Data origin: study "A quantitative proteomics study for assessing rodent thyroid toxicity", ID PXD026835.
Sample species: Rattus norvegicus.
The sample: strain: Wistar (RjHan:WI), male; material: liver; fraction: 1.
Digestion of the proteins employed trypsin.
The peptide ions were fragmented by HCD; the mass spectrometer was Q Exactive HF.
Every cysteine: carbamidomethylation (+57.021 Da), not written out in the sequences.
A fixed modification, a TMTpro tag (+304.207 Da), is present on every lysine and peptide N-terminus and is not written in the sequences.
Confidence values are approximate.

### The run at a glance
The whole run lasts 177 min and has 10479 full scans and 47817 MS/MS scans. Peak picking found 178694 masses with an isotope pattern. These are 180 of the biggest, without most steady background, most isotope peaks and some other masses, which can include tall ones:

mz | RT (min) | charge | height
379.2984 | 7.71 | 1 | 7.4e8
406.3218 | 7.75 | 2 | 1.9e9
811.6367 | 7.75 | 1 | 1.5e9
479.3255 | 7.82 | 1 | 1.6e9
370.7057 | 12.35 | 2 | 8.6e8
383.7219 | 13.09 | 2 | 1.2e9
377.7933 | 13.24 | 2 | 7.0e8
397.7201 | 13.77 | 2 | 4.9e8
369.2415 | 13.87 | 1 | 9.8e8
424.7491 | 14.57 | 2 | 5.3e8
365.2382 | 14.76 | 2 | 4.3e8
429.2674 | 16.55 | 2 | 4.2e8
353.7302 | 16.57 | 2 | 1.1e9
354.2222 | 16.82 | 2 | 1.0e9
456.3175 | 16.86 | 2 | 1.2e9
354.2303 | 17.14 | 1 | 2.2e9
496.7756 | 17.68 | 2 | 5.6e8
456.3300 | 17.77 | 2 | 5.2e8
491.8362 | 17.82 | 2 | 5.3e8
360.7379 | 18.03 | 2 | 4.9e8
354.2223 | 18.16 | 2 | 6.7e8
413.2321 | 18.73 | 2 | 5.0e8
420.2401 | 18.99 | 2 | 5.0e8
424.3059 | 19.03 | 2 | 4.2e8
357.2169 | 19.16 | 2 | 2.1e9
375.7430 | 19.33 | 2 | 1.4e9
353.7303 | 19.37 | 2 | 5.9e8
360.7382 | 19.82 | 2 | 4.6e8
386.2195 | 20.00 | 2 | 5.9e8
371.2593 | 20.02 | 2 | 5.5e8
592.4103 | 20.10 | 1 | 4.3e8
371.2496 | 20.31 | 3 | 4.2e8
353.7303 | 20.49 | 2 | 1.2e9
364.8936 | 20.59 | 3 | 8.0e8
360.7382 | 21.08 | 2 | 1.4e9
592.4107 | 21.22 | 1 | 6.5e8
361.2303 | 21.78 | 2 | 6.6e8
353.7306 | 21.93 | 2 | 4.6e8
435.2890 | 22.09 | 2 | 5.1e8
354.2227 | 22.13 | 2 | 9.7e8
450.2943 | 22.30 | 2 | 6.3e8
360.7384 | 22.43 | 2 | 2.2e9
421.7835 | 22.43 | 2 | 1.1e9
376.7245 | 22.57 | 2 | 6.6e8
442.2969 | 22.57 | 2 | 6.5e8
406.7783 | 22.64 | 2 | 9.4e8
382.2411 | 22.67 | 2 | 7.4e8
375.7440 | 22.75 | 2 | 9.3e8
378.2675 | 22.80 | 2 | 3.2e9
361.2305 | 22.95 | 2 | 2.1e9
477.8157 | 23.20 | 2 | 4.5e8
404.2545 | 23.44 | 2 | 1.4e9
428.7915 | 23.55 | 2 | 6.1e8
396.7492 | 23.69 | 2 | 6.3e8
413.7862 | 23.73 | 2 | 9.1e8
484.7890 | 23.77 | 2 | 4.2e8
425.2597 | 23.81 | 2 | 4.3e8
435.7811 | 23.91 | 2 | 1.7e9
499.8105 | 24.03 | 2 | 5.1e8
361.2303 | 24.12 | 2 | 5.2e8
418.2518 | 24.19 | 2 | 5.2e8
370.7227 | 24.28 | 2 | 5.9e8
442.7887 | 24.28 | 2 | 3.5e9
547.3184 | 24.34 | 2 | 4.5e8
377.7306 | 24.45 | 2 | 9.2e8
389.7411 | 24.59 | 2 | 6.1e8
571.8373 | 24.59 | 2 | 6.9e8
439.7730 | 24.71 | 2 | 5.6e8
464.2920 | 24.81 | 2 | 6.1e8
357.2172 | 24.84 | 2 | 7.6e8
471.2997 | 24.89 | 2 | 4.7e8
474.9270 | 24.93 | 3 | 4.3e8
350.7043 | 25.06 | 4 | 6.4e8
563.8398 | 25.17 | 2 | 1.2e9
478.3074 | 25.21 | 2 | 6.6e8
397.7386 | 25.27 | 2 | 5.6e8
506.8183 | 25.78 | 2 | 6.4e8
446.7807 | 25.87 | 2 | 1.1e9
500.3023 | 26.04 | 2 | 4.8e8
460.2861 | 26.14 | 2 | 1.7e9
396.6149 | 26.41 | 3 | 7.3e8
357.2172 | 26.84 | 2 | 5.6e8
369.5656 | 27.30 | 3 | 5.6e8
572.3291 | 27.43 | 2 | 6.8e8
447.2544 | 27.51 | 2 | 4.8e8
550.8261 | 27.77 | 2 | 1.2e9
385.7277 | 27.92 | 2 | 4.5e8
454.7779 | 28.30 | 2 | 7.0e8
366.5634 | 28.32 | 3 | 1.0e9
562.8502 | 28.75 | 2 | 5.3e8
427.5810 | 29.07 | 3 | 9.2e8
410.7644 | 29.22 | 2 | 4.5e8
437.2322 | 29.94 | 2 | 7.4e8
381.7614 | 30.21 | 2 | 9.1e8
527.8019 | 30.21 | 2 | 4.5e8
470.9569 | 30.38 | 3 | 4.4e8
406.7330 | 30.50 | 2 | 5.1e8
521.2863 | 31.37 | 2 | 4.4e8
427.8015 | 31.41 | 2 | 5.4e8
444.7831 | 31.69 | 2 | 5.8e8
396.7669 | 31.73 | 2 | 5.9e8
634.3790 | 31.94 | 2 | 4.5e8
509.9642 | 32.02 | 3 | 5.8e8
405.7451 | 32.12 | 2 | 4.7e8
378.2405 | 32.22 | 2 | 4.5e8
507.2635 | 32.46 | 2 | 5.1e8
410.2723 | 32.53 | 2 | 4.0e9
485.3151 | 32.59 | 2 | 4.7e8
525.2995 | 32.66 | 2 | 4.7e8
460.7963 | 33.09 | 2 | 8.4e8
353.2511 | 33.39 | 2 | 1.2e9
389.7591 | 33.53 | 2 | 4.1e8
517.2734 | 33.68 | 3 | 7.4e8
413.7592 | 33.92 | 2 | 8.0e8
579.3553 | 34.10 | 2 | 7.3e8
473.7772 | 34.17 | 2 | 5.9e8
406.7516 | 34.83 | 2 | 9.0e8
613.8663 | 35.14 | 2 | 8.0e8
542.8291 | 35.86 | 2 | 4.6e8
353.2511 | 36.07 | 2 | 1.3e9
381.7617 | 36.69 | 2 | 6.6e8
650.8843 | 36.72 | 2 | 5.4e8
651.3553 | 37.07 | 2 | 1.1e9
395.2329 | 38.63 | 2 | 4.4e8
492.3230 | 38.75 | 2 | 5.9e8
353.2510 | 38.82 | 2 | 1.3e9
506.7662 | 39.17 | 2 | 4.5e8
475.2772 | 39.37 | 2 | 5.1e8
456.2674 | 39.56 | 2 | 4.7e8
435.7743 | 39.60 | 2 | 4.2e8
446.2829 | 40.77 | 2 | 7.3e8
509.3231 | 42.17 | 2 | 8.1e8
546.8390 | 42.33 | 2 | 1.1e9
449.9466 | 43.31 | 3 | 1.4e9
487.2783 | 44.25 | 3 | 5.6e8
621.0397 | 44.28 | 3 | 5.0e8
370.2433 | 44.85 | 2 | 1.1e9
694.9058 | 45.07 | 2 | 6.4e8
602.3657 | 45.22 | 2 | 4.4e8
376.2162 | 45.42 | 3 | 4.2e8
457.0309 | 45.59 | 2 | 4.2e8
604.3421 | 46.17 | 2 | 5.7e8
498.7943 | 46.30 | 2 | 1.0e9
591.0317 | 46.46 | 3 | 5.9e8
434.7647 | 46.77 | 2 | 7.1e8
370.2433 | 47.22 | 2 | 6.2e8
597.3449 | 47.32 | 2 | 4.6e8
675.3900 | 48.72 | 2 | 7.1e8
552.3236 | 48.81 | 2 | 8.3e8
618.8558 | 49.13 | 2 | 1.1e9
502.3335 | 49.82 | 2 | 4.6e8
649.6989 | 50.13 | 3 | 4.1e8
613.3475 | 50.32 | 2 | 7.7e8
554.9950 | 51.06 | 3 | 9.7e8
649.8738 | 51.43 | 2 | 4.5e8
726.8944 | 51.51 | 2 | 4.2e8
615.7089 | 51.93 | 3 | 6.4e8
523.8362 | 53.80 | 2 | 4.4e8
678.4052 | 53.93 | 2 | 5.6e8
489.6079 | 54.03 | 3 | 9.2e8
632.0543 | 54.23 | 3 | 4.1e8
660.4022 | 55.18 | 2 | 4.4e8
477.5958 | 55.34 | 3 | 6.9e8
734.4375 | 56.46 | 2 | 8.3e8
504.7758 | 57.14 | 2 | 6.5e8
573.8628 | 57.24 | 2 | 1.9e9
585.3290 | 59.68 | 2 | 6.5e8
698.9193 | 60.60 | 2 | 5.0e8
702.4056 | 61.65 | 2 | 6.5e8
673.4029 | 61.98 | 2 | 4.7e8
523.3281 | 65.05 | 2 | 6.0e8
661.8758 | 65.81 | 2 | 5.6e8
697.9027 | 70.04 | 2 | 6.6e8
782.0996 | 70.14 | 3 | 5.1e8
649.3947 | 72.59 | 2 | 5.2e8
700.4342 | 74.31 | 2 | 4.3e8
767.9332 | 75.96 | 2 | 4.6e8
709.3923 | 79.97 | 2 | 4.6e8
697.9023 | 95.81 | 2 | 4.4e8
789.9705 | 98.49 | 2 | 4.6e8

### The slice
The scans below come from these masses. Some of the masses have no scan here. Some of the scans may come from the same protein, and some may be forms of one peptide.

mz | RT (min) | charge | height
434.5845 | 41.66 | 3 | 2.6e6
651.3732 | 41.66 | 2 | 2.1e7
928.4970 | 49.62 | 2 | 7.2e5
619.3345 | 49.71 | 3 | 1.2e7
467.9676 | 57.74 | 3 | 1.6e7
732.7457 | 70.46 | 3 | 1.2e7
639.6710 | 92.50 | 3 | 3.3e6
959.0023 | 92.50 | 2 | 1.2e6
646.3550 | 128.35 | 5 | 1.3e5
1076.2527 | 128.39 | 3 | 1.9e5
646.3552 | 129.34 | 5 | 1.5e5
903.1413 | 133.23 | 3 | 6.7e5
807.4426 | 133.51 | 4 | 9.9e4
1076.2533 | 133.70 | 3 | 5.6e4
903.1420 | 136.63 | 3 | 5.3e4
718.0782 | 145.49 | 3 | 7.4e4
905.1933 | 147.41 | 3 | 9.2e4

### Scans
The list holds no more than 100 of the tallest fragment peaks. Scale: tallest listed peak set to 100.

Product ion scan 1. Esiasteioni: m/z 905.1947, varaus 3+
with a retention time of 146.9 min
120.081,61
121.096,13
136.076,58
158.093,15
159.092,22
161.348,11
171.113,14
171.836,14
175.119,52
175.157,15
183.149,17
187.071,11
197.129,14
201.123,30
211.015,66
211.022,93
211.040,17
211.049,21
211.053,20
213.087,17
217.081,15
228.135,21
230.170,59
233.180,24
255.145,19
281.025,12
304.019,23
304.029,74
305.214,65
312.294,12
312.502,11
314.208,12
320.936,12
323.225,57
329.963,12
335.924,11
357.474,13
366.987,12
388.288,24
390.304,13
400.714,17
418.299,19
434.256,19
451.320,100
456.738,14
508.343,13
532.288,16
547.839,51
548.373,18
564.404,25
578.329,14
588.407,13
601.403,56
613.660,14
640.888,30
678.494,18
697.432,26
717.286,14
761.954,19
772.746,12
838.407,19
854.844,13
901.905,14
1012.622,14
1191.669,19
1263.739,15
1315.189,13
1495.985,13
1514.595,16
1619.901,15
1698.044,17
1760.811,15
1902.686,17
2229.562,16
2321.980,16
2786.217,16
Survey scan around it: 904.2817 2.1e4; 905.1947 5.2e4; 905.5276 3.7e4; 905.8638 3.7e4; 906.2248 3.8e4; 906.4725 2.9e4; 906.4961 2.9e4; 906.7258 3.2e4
Match: EKLDSVIEFSIQDSLLIR (strong, 90%)
Peak annotations: 120.081 F immonium, 158.093 y(1)-NH3, 175.119 y(1), 305.214 cleaved tag, 314.208 SLL internal, 434.256 b(1), 547.839 b(4)^2+, 601.403 y(5), 640.888 b(6)^2+, 697.432 b(7)^2+, 761.954 b(8)^2+, 1191.669 y(10), 1263.739 b(6)-NH3, 1619.901 y(14)

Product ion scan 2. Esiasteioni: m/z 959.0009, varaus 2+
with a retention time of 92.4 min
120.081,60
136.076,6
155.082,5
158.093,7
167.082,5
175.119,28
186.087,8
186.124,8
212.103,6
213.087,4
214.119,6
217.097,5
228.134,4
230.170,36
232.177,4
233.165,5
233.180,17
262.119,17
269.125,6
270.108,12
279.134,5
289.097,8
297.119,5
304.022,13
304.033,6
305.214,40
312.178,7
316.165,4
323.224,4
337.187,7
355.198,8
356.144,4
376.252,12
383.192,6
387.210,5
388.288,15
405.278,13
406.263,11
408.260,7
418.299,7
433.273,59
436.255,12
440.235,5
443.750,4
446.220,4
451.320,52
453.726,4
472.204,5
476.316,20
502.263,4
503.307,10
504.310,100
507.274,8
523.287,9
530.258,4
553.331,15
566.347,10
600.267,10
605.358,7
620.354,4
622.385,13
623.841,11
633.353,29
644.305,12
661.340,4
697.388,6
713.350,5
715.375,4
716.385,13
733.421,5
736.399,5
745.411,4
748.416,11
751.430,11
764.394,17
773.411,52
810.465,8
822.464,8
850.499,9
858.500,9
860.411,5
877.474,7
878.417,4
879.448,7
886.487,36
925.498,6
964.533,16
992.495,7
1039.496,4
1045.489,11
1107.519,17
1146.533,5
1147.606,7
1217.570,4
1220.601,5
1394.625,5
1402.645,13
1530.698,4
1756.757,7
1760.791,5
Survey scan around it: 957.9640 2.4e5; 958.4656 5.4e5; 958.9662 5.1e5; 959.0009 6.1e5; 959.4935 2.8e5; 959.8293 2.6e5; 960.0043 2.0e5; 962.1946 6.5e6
Match: QAEMLDDLMDK (very strong, 99%)
Peak annotations: 305.214 cleaved tag, 405.278 a(1), 433.273 b(1), 451.320 y(1), 476.316 a(2), 504.310 b(2), 566.347 y(2), 605.358 a(3), 633.353 b(3), 697.388 y(3), 736.399 a(4), 764.394 b(4), 810.465 y(4), 877.474 b(5), 925.498 y(5), 992.495 b(6)

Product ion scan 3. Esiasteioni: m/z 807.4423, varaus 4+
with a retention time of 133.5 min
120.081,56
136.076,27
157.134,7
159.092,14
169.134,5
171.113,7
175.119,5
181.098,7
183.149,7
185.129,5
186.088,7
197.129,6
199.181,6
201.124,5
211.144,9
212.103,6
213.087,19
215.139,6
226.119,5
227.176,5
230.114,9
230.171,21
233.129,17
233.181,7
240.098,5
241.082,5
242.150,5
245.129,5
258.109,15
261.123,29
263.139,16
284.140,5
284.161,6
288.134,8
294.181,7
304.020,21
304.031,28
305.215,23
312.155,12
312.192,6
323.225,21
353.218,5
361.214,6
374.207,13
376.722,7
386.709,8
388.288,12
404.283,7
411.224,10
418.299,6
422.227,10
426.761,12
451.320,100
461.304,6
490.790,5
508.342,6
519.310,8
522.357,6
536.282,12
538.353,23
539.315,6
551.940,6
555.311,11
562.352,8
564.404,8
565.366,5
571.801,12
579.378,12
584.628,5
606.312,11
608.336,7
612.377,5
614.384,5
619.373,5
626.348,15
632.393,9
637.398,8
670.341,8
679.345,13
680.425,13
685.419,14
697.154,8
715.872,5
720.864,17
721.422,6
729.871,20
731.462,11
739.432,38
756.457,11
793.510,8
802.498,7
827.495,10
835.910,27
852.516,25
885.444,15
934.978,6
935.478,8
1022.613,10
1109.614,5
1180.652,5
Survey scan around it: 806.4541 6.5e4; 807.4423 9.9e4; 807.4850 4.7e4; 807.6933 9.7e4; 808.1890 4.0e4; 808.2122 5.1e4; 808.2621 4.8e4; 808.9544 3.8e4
Match: GIHCAIDASQTPDVVFASILAAFSK (very strong, 99%)
Peak annotations: 120.081 F immonium, 305.215 cleaved tag, 312.155 PDV internal, 386.709 b(4)^2+, 411.224 PDVV internal, 422.227 b(5)^2+, 451.320 y(1), 536.282 b(7)^2+, 538.353 y(2), 571.801 b(8)^2+, 606.312 b(9)-H2O^2+, 612.377 b(3), 670.341 b(10)-H2O^2+, 679.345 b(10)^2+, 685.419 y(3), 720.864 b(11)-H2O^2+, 729.871 b(11)^2+, 739.432 y(4)-NH3, 756.457 y(4), 827.495 y(5), 835.910 b(13)^2+, 885.444 b(14)^2+, 934.978 b(15)^2+, 935.478 b(15)^2+ 13C

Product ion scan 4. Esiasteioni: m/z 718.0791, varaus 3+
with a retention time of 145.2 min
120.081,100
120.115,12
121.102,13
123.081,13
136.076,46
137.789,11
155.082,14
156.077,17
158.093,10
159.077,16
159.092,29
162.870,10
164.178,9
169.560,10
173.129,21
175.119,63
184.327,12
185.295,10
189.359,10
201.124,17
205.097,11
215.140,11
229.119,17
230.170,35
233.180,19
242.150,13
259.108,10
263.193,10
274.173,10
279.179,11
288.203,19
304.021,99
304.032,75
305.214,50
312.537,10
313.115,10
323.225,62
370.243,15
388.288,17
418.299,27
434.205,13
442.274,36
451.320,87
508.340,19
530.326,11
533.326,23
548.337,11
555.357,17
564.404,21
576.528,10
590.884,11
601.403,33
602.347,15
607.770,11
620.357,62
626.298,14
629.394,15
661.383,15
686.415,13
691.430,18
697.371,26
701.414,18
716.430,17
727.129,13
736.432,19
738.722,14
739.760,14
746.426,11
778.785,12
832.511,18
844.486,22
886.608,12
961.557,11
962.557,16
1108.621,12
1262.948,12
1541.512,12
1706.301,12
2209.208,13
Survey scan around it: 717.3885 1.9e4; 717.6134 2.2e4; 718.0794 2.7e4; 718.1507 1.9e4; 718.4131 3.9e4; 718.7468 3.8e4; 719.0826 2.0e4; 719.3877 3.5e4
Match: LDSVIEFSIQDSLLIR (very strong, 99%)
Peak annotations: 120.081 F immonium, 158.093 y(1)-NH3, 175.119 y(1), 288.203 y(2), 305.214 cleaved tag, 418.299 b(1), 533.326 b(2), 601.403 y(5), 602.347 b(3)-H2O, 620.357 b(3), 701.414 b(4)-H2O, 716.430 y(6), 832.511 b(5), 844.486 y(7), 961.557 b(6), 1108.621 b(7)

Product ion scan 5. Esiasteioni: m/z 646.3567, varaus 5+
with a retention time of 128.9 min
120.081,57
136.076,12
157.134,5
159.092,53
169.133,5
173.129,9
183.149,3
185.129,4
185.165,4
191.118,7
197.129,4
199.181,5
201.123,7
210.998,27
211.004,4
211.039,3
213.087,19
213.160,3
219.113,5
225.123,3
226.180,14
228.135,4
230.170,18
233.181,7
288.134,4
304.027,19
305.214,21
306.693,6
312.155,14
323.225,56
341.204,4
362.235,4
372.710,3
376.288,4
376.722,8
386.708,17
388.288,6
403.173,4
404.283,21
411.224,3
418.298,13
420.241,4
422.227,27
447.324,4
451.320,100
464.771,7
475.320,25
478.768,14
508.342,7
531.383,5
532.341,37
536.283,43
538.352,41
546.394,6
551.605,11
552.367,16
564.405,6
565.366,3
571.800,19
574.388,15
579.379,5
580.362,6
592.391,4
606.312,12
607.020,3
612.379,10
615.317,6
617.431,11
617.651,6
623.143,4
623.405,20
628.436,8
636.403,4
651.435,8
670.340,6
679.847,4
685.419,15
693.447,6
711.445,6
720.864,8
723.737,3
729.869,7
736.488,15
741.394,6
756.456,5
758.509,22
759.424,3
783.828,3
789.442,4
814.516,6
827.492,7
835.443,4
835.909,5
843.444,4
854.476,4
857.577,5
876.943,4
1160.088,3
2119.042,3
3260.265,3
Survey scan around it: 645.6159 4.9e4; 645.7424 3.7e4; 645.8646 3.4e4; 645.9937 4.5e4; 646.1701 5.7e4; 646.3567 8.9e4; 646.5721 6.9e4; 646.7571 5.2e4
Match: GIHCAIDASQTPDVVFASILAAFSK via the M+1 peak (very strong, 99%)
Peak annotations: 120.081 F immonium, 305.214 cleaved tag, 306.693 b(3)^2+, 312.155 PDV internal, 362.235 b(1), 386.708 b(4)^2+, 411.224 PDVV internal, 422.227 b(5)^2+, 447.324 a(2), 451.320 y(1), 475.320 b(2), 478.768 b(6)^2+, 536.283 b(7)^2+, 538.352 y(2), 571.800 b(8)^2+, 606.312 b(9)-H2O^2+, 612.379 b(3), 615.317 b(9)^2+, 670.340 b(10)-H2O^2+, 685.419 y(3), 720.864 b(11)-H2O^2+, 729.869 b(11)^2+, 756.456 y(4), 827.492 y(5), 835.909 b(13)^2+, 843.444 b(5)

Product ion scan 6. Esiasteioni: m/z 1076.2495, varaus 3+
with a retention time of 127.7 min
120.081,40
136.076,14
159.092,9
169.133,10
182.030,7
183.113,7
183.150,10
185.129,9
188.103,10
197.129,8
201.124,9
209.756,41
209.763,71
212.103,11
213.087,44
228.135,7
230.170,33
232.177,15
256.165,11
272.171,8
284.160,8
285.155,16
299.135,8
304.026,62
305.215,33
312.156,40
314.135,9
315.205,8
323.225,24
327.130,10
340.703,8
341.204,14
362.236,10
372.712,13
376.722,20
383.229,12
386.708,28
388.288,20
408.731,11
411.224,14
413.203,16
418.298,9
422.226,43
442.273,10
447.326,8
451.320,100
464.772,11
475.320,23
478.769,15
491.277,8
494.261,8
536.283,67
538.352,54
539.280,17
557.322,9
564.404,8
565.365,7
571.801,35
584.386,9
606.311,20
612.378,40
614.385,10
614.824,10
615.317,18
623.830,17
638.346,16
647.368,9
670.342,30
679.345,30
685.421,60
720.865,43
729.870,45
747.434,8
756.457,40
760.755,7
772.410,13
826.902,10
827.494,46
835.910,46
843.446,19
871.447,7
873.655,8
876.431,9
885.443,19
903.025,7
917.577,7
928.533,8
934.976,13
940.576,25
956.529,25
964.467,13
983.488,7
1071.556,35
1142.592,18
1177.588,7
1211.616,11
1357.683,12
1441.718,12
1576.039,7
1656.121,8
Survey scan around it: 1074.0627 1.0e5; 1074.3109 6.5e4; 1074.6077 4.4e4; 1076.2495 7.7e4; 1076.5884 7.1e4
Same neutral mass as scan 3, at another charge, but 6 min earlier. The peaks in common include scan 3's b(13)^2+, b(14)^2+, b(15)^2+, y(1), y(2), y(3), y(4) and y(5).
Match: GIHCAIDASQTPDVVFASILAAFSK (very strong, 99%)
Peak annotations: 120.081 F immonium, 183.113 SI-H2O internal, 185.129 AI internal, 201.124 SI internal, 213.087 PD internal, 256.165 LAA internal, 305.215 cleaved tag, 312.156 PDV internal, 314.135 TPD internal, 362.236 b(1), 386.708 b(4)^2+, 411.224 PDVV internal, 413.203 TPDV internal, 422.226 b(5)^2+, 447.326 a(2), 451.320 y(1), 475.320 b(2), 478.769 b(6)^2+, 536.283 b(7)^2+, 538.352 y(2), 571.801 b(8)^2+, 584.386 a(3), 606.311 b(9)-H2O^2+, 612.378 b(3), 615.317 b(9)^2+, 670.342 b(10)-H2O^2+, 679.345 b(10)^2+, 685.421 y(3), 720.865 b(11)-H2O^2+, 729.870 b(11)^2+, 756.457 y(4), 772.410 b(4), 826.902 b(13)-H2O^2+, 827.494 y(5), 835.910 b(13)^2+, 843.446 b(5), 876.431 b(14)-H2O^2+, 885.443 b(14)^2+, 928.533 a(6), 934.976 b(15)^2+, 940.576 y(6), 956.529 b(6), 1071.556 b(7), 1142.592 b(8), 1211.616 b(9)-H2O, 1357.683 b(10), 1441.718 b(11)-NH3

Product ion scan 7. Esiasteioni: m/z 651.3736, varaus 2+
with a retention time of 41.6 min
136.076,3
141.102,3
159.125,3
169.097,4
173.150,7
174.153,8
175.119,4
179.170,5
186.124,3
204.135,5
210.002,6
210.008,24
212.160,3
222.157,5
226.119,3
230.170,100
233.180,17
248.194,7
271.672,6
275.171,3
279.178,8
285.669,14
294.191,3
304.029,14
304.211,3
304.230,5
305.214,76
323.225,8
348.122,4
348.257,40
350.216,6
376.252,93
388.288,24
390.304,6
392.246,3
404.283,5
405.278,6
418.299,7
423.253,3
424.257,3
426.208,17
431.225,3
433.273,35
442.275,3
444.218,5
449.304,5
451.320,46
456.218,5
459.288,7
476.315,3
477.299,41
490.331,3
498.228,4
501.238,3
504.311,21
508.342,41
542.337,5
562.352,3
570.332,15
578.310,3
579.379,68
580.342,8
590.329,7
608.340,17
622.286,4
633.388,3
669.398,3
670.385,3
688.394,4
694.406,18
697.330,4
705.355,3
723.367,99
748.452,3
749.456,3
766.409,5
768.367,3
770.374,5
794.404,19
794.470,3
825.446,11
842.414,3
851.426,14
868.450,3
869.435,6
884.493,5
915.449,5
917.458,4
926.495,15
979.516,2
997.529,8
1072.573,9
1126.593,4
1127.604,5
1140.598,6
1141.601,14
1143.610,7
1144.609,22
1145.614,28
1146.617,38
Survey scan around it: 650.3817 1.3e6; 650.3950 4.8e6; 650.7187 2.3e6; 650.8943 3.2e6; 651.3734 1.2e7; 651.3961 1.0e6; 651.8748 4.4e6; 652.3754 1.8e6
Match: ATMDAGK (very strong, 99%)
Peak annotations: 305.214 cleaved tag, 348.122 TMD internal, 348.257 a(1), 376.252 b(1), 449.304 a(2), 451.320 y(1), 459.288 b(2)-H2O, 477.299 b(2), 490.331 y(2)-H2O, 508.342 y(2), 562.352 y(3)-NH3, 579.379 y(3), 580.342 a(3), 590.329 b(3)-H2O, 608.340 b(3), 694.406 y(4), 705.355 b(4)-H2O, 723.367 b(4), 766.409 a(5), 794.404 b(5), 825.446 y(5), 851.426 b(6), 926.495 y(6)

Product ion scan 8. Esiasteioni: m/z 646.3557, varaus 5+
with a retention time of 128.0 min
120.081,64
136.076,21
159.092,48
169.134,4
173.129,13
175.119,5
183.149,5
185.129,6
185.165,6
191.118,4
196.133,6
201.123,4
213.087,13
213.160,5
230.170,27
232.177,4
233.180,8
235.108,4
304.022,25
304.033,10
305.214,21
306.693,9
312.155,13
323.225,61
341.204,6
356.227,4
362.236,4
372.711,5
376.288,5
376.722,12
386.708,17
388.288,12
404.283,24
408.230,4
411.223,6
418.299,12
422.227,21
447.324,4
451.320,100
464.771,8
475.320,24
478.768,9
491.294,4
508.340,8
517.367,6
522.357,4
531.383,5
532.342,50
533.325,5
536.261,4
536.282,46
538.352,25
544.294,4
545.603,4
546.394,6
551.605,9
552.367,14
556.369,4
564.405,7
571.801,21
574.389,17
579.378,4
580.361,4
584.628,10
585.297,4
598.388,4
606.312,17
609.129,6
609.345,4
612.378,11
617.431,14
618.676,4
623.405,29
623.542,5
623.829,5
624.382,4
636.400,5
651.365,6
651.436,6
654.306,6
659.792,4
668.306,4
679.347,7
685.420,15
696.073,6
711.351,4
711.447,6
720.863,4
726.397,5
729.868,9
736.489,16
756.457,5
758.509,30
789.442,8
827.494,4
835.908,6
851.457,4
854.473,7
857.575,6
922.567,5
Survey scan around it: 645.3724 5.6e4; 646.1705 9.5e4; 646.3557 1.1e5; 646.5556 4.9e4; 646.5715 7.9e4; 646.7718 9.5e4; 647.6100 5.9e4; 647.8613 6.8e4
Match: GIHCAIDASQTPDVVFASILAAFSK via the M+1 peak (very strong, 99%)
Peak annotations: 120.081 F immonium, 305.214 cleaved tag, 306.693 b(3)^2+, 312.155 PDV internal, 362.236 b(1), 386.708 b(4)^2+, 411.223 PDVV internal, 422.227 b(5)^2+, 447.324 a(2), 451.320 y(1), 475.320 b(2), 478.768 b(6)^2+, 536.282 b(7)^2+, 538.352 y(2), 571.801 b(8)^2+, 606.312 b(9)-H2O^2+, 612.378 b(3), 679.347 b(10)^2+, 685.420 y(3), 720.863 b(11)-H2O^2+, 729.868 b(11)^2+, 756.457 y(4), 827.494 y(5), 835.908 b(13)^2+, 922.567 y(6)-H2O

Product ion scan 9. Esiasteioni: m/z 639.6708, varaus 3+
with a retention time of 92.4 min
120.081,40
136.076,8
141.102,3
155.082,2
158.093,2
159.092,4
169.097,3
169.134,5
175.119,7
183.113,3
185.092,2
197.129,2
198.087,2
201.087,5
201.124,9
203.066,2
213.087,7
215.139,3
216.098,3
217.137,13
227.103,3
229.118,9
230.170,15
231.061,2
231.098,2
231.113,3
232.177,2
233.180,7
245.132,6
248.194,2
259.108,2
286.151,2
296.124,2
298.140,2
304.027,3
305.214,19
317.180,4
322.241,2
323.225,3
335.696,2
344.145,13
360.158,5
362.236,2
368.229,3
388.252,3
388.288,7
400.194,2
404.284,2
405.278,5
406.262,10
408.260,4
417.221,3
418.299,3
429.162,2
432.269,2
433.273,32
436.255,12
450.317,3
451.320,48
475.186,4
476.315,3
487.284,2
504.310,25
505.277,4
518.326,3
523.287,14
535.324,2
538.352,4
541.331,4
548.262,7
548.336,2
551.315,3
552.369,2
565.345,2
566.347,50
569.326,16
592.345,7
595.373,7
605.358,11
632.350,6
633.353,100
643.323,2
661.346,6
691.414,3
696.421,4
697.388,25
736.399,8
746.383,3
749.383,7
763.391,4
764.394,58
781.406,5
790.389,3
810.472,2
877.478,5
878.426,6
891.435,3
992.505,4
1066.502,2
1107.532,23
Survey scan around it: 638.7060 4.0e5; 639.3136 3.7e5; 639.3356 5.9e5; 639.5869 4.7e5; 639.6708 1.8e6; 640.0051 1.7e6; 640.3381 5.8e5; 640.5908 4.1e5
Same neutral mass as scan 2, at another charge and at about the same time. The peaks in common include scan 2's b(3), b(4), b(5), b(6), y(1), y(2), y(3) and y(4).
Match: QAEMLDDLMDK (very strong, 99%)
Peak annotations: 201.087 AE internal, 201.124 LD-CO internal, 203.066 DD-CO internal, 217.137 ML-CO internal, 229.118 LD internal, 231.061 DD internal, 245.132 ML internal, 305.214 cleaved tag, 344.145 LDD internal, 360.158 MLD internal, 405.278 a(1), 433.273 b(1), 451.320 y(1), 475.186 MLDD internal, 476.315 a(2), 487.284 b(2)-NH3, 504.310 b(2), 548.336 y(2)-H2O, 566.347 y(2), 605.358 a(3), 633.353 b(3), 697.388 y(3), 736.399 a(4), 746.383 b(4)-H2O, 764.394 b(4), 810.472 y(4), 877.478 b(5), 992.505 b(6), 1107.532 b(7)
Likely interfering peptide: MSPEEFTEIMNQR, 3+, precursor 639.31. Ions: 175.119 y(1), 417.221 y(3), 523.287 b(2), 548.262 y(4), 661.346 y(5), 749.383 b(4), 790.389 y(6), 878.426 b(5), 891.435 y(7)

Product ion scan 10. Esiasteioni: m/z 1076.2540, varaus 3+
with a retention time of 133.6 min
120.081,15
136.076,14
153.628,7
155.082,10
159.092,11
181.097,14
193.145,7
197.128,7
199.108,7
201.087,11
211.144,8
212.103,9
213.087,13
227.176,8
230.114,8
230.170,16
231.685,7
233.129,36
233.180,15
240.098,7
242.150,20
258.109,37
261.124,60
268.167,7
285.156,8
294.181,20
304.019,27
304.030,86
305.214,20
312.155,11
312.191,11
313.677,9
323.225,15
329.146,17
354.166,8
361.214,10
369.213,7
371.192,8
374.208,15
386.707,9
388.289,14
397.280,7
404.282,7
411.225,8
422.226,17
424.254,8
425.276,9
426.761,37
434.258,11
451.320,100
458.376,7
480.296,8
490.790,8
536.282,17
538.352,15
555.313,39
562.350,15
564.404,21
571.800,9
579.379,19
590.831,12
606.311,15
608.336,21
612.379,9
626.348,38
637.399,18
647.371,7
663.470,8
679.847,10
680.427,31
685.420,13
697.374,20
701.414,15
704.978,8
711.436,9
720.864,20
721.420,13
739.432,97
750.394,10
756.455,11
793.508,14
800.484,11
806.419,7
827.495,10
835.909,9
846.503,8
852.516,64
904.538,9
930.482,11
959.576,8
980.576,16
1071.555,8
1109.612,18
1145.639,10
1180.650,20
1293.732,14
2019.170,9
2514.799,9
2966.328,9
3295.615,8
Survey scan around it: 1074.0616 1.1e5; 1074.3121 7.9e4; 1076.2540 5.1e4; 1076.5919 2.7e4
Same neutral mass as scan 3, in a different charge state and at about the same time. Recurring here: that scan's b(7)^2+, b(8)^2+, b(13)^2+, y(1), y(2), y(3), y(4) and y(5).
Match: GIHCAIDASQTPDVVFASILAAFSK (strong, 90%)
Peak annotations: 120.081 F immonium, 305.214 cleaved tag, 312.155 PDV internal, 371.192 AIDA internal, 386.707 b(4)^2+, 411.225 PDVV internal, 422.226 b(5)^2+, 451.320 y(1), 536.282 b(7)^2+, 538.352 y(2), 571.800 b(8)^2+, 606.311 b(9)-H2O^2+, 612.379 b(3), 685.420 y(3), 720.864 b(11)-H2O^2+, 739.432 y(4)-NH3, 756.455 y(4), 827.495 y(5), 835.909 b(13)^2+, 1071.555 b(7)

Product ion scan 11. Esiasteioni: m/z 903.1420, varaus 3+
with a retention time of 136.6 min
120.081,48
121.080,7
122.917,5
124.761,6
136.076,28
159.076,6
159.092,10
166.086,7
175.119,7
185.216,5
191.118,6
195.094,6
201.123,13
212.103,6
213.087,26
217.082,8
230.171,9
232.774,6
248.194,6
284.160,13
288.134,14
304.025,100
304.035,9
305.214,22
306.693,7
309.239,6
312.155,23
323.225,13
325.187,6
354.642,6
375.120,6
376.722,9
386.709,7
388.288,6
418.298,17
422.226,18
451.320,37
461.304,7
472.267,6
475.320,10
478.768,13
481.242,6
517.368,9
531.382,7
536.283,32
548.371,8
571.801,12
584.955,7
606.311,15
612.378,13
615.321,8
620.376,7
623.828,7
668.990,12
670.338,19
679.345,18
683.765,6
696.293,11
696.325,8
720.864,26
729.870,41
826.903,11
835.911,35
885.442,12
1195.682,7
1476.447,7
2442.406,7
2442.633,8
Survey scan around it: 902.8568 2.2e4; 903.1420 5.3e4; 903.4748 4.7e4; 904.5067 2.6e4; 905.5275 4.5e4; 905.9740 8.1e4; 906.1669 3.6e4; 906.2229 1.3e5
Compared with scan 6, this peptide measures about 519.32 Da lighter. Shared peaks include scan 6's b(6)^2+, b(7)^2+, b(8)^2+, b(9)^2+, b(10)^2+, b(11)^2+, b(13)^2+ and b(14)^2+.
Match: GIHCAIDASQTPDVVFASILAAF (very strong, 98%)
Peak annotations: 120.081 F immonium, 166.086 y(1), 305.214 cleaved tag, 306.693 b(3)^2+, 312.155 PDV internal, 386.709 b(4)^2+, 422.226 b(5)^2+, 475.320 b(2), 478.768 b(6)^2+, 536.283 b(7)^2+, 571.801 b(8)^2+, 606.311 b(9)-H2O^2+, 612.378 b(3), 615.321 b(9)^2+, 670.338 b(10)-H2O^2+, 679.345 b(10)^2+, 720.864 b(11)-H2O^2+, 729.870 b(11)^2+, 826.903 b(13)-H2O^2+, 835.911 b(13)^2+, 885.442 b(14)^2+

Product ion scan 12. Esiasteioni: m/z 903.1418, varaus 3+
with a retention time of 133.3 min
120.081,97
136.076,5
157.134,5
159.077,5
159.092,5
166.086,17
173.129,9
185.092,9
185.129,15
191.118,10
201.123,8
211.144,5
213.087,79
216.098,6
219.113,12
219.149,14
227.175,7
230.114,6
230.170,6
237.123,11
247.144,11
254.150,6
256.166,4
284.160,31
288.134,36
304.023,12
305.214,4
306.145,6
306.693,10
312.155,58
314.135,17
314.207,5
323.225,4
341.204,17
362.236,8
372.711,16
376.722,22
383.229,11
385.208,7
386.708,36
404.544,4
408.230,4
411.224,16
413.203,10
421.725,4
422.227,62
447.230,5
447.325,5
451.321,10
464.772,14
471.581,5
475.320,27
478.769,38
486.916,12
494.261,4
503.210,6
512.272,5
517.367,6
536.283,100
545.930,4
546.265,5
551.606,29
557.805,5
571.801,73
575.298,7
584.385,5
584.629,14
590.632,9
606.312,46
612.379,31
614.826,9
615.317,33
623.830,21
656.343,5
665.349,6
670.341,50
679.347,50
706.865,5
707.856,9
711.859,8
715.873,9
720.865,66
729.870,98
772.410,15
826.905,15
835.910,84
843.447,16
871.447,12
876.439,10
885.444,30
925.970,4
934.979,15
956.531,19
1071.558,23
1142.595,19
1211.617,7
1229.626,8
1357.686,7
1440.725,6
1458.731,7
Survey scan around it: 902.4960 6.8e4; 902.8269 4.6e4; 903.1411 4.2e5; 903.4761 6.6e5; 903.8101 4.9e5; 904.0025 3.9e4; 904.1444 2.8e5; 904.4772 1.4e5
Same precursor as scan 11, but 3 min earlier. The peaks in common include scan 11's b(7)^2+, b(8)^2+, b(9)^2+, b(10)^2+, b(11)^2+, b(13)^2+, b(14)^2+ and y(1).
Match: GIHCAIDASQTPDVVFASILAAF (very strong, 99%)
Peak annotations: 120.081 F immonium, 157.134 AI-CO internal, 159.077 AS internal, 166.086 y(1), 173.129 SI-CO internal, 185.092 PD-CO internal, 185.129 AI internal, 201.123 SI internal, 213.087 PD internal, 216.098 SQ internal, 219.113 y(2)-H2O, 219.149 VF-CO internal, 227.175 IL internal, 230.114 QT internal, 237.123 y(2), 247.144 VF internal, 256.166 LAA internal, 288.134 FAS-H2O internal, 305.214 cleaved tag, 306.145 FAS internal, 306.693 b(3)^2+, 312.155 PDV internal, 314.135 TPD internal, 314.207 SIL internal, 362.236 b(1), 386.708 b(4)^2+, 411.224 PDVV internal, 413.203 TPDV internal, 422.227 b(5)^2+, 447.325 a(2), 475.320 b(2), 478.769 b(6)^2+, 536.283 b(7)^2+, 571.801 b(8)^2+, 584.385 a(3), 606.312 b(9)-H2O^2+, 612.379 b(3), 615.317 b(9)^2+, 670.341 b(10)-H2O^2+, 679.347 b(10)^2+, 720.865 b(11)-H2O^2+, 729.870 b(11)^2+, 772.410 b(4), 826.905 b(13)-H2O^2+, 835.910 b(13)^2+, 843.447 b(5), 876.439 b(14)-H2O^2+, 885.444 b(14)^2+, 925.970 b(15)-H2O^2+, 934.979 b(15)^2+, 956.531 b(6), 1071.558 b(7), 1142.595 b(8), 1211.617 b(9)-H2O, 1229.626 b(9), 1357.686 b(10), 1440.725 b(11)-H2O, 1458.731 b(11)

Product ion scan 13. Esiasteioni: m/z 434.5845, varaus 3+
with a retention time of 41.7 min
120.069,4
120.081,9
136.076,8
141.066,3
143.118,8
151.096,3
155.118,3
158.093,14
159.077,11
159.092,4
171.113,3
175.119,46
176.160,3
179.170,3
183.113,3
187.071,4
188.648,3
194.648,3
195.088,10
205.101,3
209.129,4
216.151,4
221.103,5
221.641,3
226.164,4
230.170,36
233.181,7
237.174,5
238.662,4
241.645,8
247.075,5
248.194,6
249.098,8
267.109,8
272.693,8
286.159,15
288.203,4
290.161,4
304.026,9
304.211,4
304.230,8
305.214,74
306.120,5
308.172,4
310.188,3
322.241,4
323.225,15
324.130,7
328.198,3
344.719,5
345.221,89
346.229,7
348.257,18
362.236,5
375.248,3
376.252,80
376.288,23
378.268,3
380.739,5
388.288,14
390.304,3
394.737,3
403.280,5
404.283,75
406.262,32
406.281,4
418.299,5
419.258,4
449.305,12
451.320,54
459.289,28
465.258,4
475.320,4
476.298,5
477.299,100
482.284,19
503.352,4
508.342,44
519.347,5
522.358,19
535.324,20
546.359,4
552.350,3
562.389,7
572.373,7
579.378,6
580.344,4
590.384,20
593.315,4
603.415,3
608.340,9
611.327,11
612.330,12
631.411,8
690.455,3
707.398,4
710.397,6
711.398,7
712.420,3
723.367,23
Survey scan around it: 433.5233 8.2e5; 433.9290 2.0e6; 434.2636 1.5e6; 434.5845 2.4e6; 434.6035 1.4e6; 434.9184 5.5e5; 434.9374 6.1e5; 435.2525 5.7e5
Same neutral mass as scan 7, in a different charge state and at about the same time. Recurring here: that scan's b(1), b(2), b(3), b(4), y(1), y(2) and y(3).
Match: ATMDAGK (very strong, 98%)
Peak annotations: 226.164 y(1)^2+, 305.214 cleaved tag, 348.257 a(1), 376.252 b(1), 449.305 a(2), 451.320 y(1), 459.289 b(2)-H2O, 477.299 b(2), 508.342 y(2), 579.378 y(3), 580.344 a(3), 608.340 b(3), 723.367 b(4)

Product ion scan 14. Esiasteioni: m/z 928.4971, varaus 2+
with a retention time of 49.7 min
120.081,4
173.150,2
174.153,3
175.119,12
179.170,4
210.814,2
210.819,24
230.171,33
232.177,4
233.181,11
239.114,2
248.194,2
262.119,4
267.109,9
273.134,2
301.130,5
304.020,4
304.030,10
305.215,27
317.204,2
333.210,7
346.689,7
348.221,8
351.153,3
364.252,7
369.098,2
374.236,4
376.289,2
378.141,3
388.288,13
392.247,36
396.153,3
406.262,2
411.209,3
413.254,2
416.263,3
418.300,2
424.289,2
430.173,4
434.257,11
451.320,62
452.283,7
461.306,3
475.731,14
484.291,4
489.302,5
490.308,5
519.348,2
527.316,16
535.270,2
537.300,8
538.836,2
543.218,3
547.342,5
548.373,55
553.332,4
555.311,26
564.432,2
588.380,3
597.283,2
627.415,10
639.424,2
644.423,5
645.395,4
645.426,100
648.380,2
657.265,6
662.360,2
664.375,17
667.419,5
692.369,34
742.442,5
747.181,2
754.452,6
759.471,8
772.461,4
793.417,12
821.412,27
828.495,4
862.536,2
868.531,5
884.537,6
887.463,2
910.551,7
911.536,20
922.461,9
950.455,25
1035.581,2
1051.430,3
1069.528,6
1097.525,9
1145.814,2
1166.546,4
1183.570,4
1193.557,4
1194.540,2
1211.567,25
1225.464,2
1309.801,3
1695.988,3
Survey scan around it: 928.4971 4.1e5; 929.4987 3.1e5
Match: SYHEEFNPPK (very strong, 99%)
Peak annotations: 120.081 F immonium, 239.114 HE-CO internal, 262.119 FN internal, 267.109 HE internal, 273.134 YH-CO internal, 301.130 YH internal, 305.215 cleaved tag, 364.252 a(1), 378.141 HEE-H2O internal, 392.247 b(1), 396.153 HEE internal, 430.173 YHE internal, 451.320 y(1), 475.731 b(5)^2+, 527.316 a(2), 537.300 b(2)-H2O, 543.218 HEEF internal, 548.373 y(2), 555.311 b(2), 597.283 b(7)-H2O^2+, 627.415 y(3)-H2O, 645.426 y(3), 664.375 a(3), 692.369 b(3), 742.442 y(4)-NH3, 759.471 y(4), 793.417 a(4), 821.412 b(4), 922.461 a(5), 950.455 b(5), 1035.581 y(6), 1069.528 a(6), 1097.525 b(6), 1183.570 a(7), 1193.557 b(7)-H2O, 1194.540 b(7)-NH3, 1211.567 b(7)

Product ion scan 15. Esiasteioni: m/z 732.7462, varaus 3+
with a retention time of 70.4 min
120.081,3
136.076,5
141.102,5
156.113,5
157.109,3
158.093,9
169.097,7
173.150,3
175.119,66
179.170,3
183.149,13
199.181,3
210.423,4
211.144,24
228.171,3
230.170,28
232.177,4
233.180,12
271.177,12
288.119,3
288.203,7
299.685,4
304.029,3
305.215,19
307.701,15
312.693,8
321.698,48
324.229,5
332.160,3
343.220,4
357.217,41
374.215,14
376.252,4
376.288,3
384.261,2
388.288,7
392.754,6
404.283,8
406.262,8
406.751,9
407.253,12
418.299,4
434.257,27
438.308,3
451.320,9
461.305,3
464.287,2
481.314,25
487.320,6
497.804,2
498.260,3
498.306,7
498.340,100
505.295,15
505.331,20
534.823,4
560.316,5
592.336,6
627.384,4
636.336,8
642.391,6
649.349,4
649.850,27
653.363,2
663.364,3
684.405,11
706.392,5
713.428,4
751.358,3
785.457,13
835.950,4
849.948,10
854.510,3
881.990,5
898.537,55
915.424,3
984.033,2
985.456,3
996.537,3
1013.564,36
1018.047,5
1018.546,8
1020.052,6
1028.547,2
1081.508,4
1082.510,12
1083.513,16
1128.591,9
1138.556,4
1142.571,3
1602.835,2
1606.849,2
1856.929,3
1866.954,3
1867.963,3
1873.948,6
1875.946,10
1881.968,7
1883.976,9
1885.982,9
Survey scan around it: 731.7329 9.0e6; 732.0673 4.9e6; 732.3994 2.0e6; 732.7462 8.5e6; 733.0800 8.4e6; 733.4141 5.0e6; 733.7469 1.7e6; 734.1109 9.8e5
Match: EAMKDDITGEPLIR (very strong, 99%)
Peak annotations: 157.109 y(1)-H2O, 158.093 y(1)-NH3, 175.119 y(1), 183.149 PL-CO internal, 211.144 PL internal, 271.177 y(2)-NH3, 288.119 TGE internal, 288.203 y(2), 305.215 cleaved tag, 324.229 PLI internal, 384.261 y(3)-NH3, 406.262 a(1), 434.257 b(1), 481.314 y(4)-NH3, 498.340 y(4), 505.295 b(2), 534.823 b(4)^2+, 592.336 b(5)^2+, 627.384 y(5), 636.336 b(3), 649.850 b(6)^2+, 663.364 KDD internal, 684.405 y(6), 706.392 b(7)^2+, 785.457 y(7), 849.948 b(10)^2+, 881.990 y(13)^2+, 898.537 y(8), 996.537 y(9)-NH3, 1013.564 y(9), 1128.591 y(10)

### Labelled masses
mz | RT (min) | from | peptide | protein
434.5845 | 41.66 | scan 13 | ATMDAGK | Ak2
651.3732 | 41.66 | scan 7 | ATMDAGK | Ak2
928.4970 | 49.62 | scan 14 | SYHEEFNPPK | Ak2
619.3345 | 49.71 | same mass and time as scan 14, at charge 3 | SYHEEFNPPK | Ak2
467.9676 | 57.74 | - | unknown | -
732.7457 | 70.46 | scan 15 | EAMKDDITGEPLIR | Ak2
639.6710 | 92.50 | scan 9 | QAEMLDDLMDK | Ak2
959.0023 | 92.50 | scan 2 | QAEMLDDLMDK | Ak2
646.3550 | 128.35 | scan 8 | GIHCAIDASQTPDVVFASILAAFSK via the M+1 peak | Ak2
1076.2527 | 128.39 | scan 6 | GIHCAIDASQTPDVVFASILAAFSK | Ak2
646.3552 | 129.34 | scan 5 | GIHCAIDASQTPDVVFASILAAFSK via the M+1 peak | Ak2
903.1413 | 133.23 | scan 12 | GIHCAIDASQTPDVVFASILAAF | Ak2
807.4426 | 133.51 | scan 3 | GIHCAIDASQTPDVVFASILAAFSK | Ak2
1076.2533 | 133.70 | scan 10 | GIHCAIDASQTPDVVFASILAAFSK | Ak2
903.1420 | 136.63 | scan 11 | GIHCAIDASQTPDVVFASILAAF | Ak2
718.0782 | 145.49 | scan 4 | LDSVIEFSIQDSLLIR | Ak2
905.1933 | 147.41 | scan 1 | EKLDSVIEFSIQDSLLIR | Ak2

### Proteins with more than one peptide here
- Scans 1, 2, 3, 4, 5, 6, 7, 8, 9, 10, 11, 12, 13, 14 and 15: 8 peptides of Adenylate kinase 2, mitochondrial (Ak2, P29410). These scans cover residues 66-72, 107-117, 120-137, 151-174 and 205-229 of its 239 residues.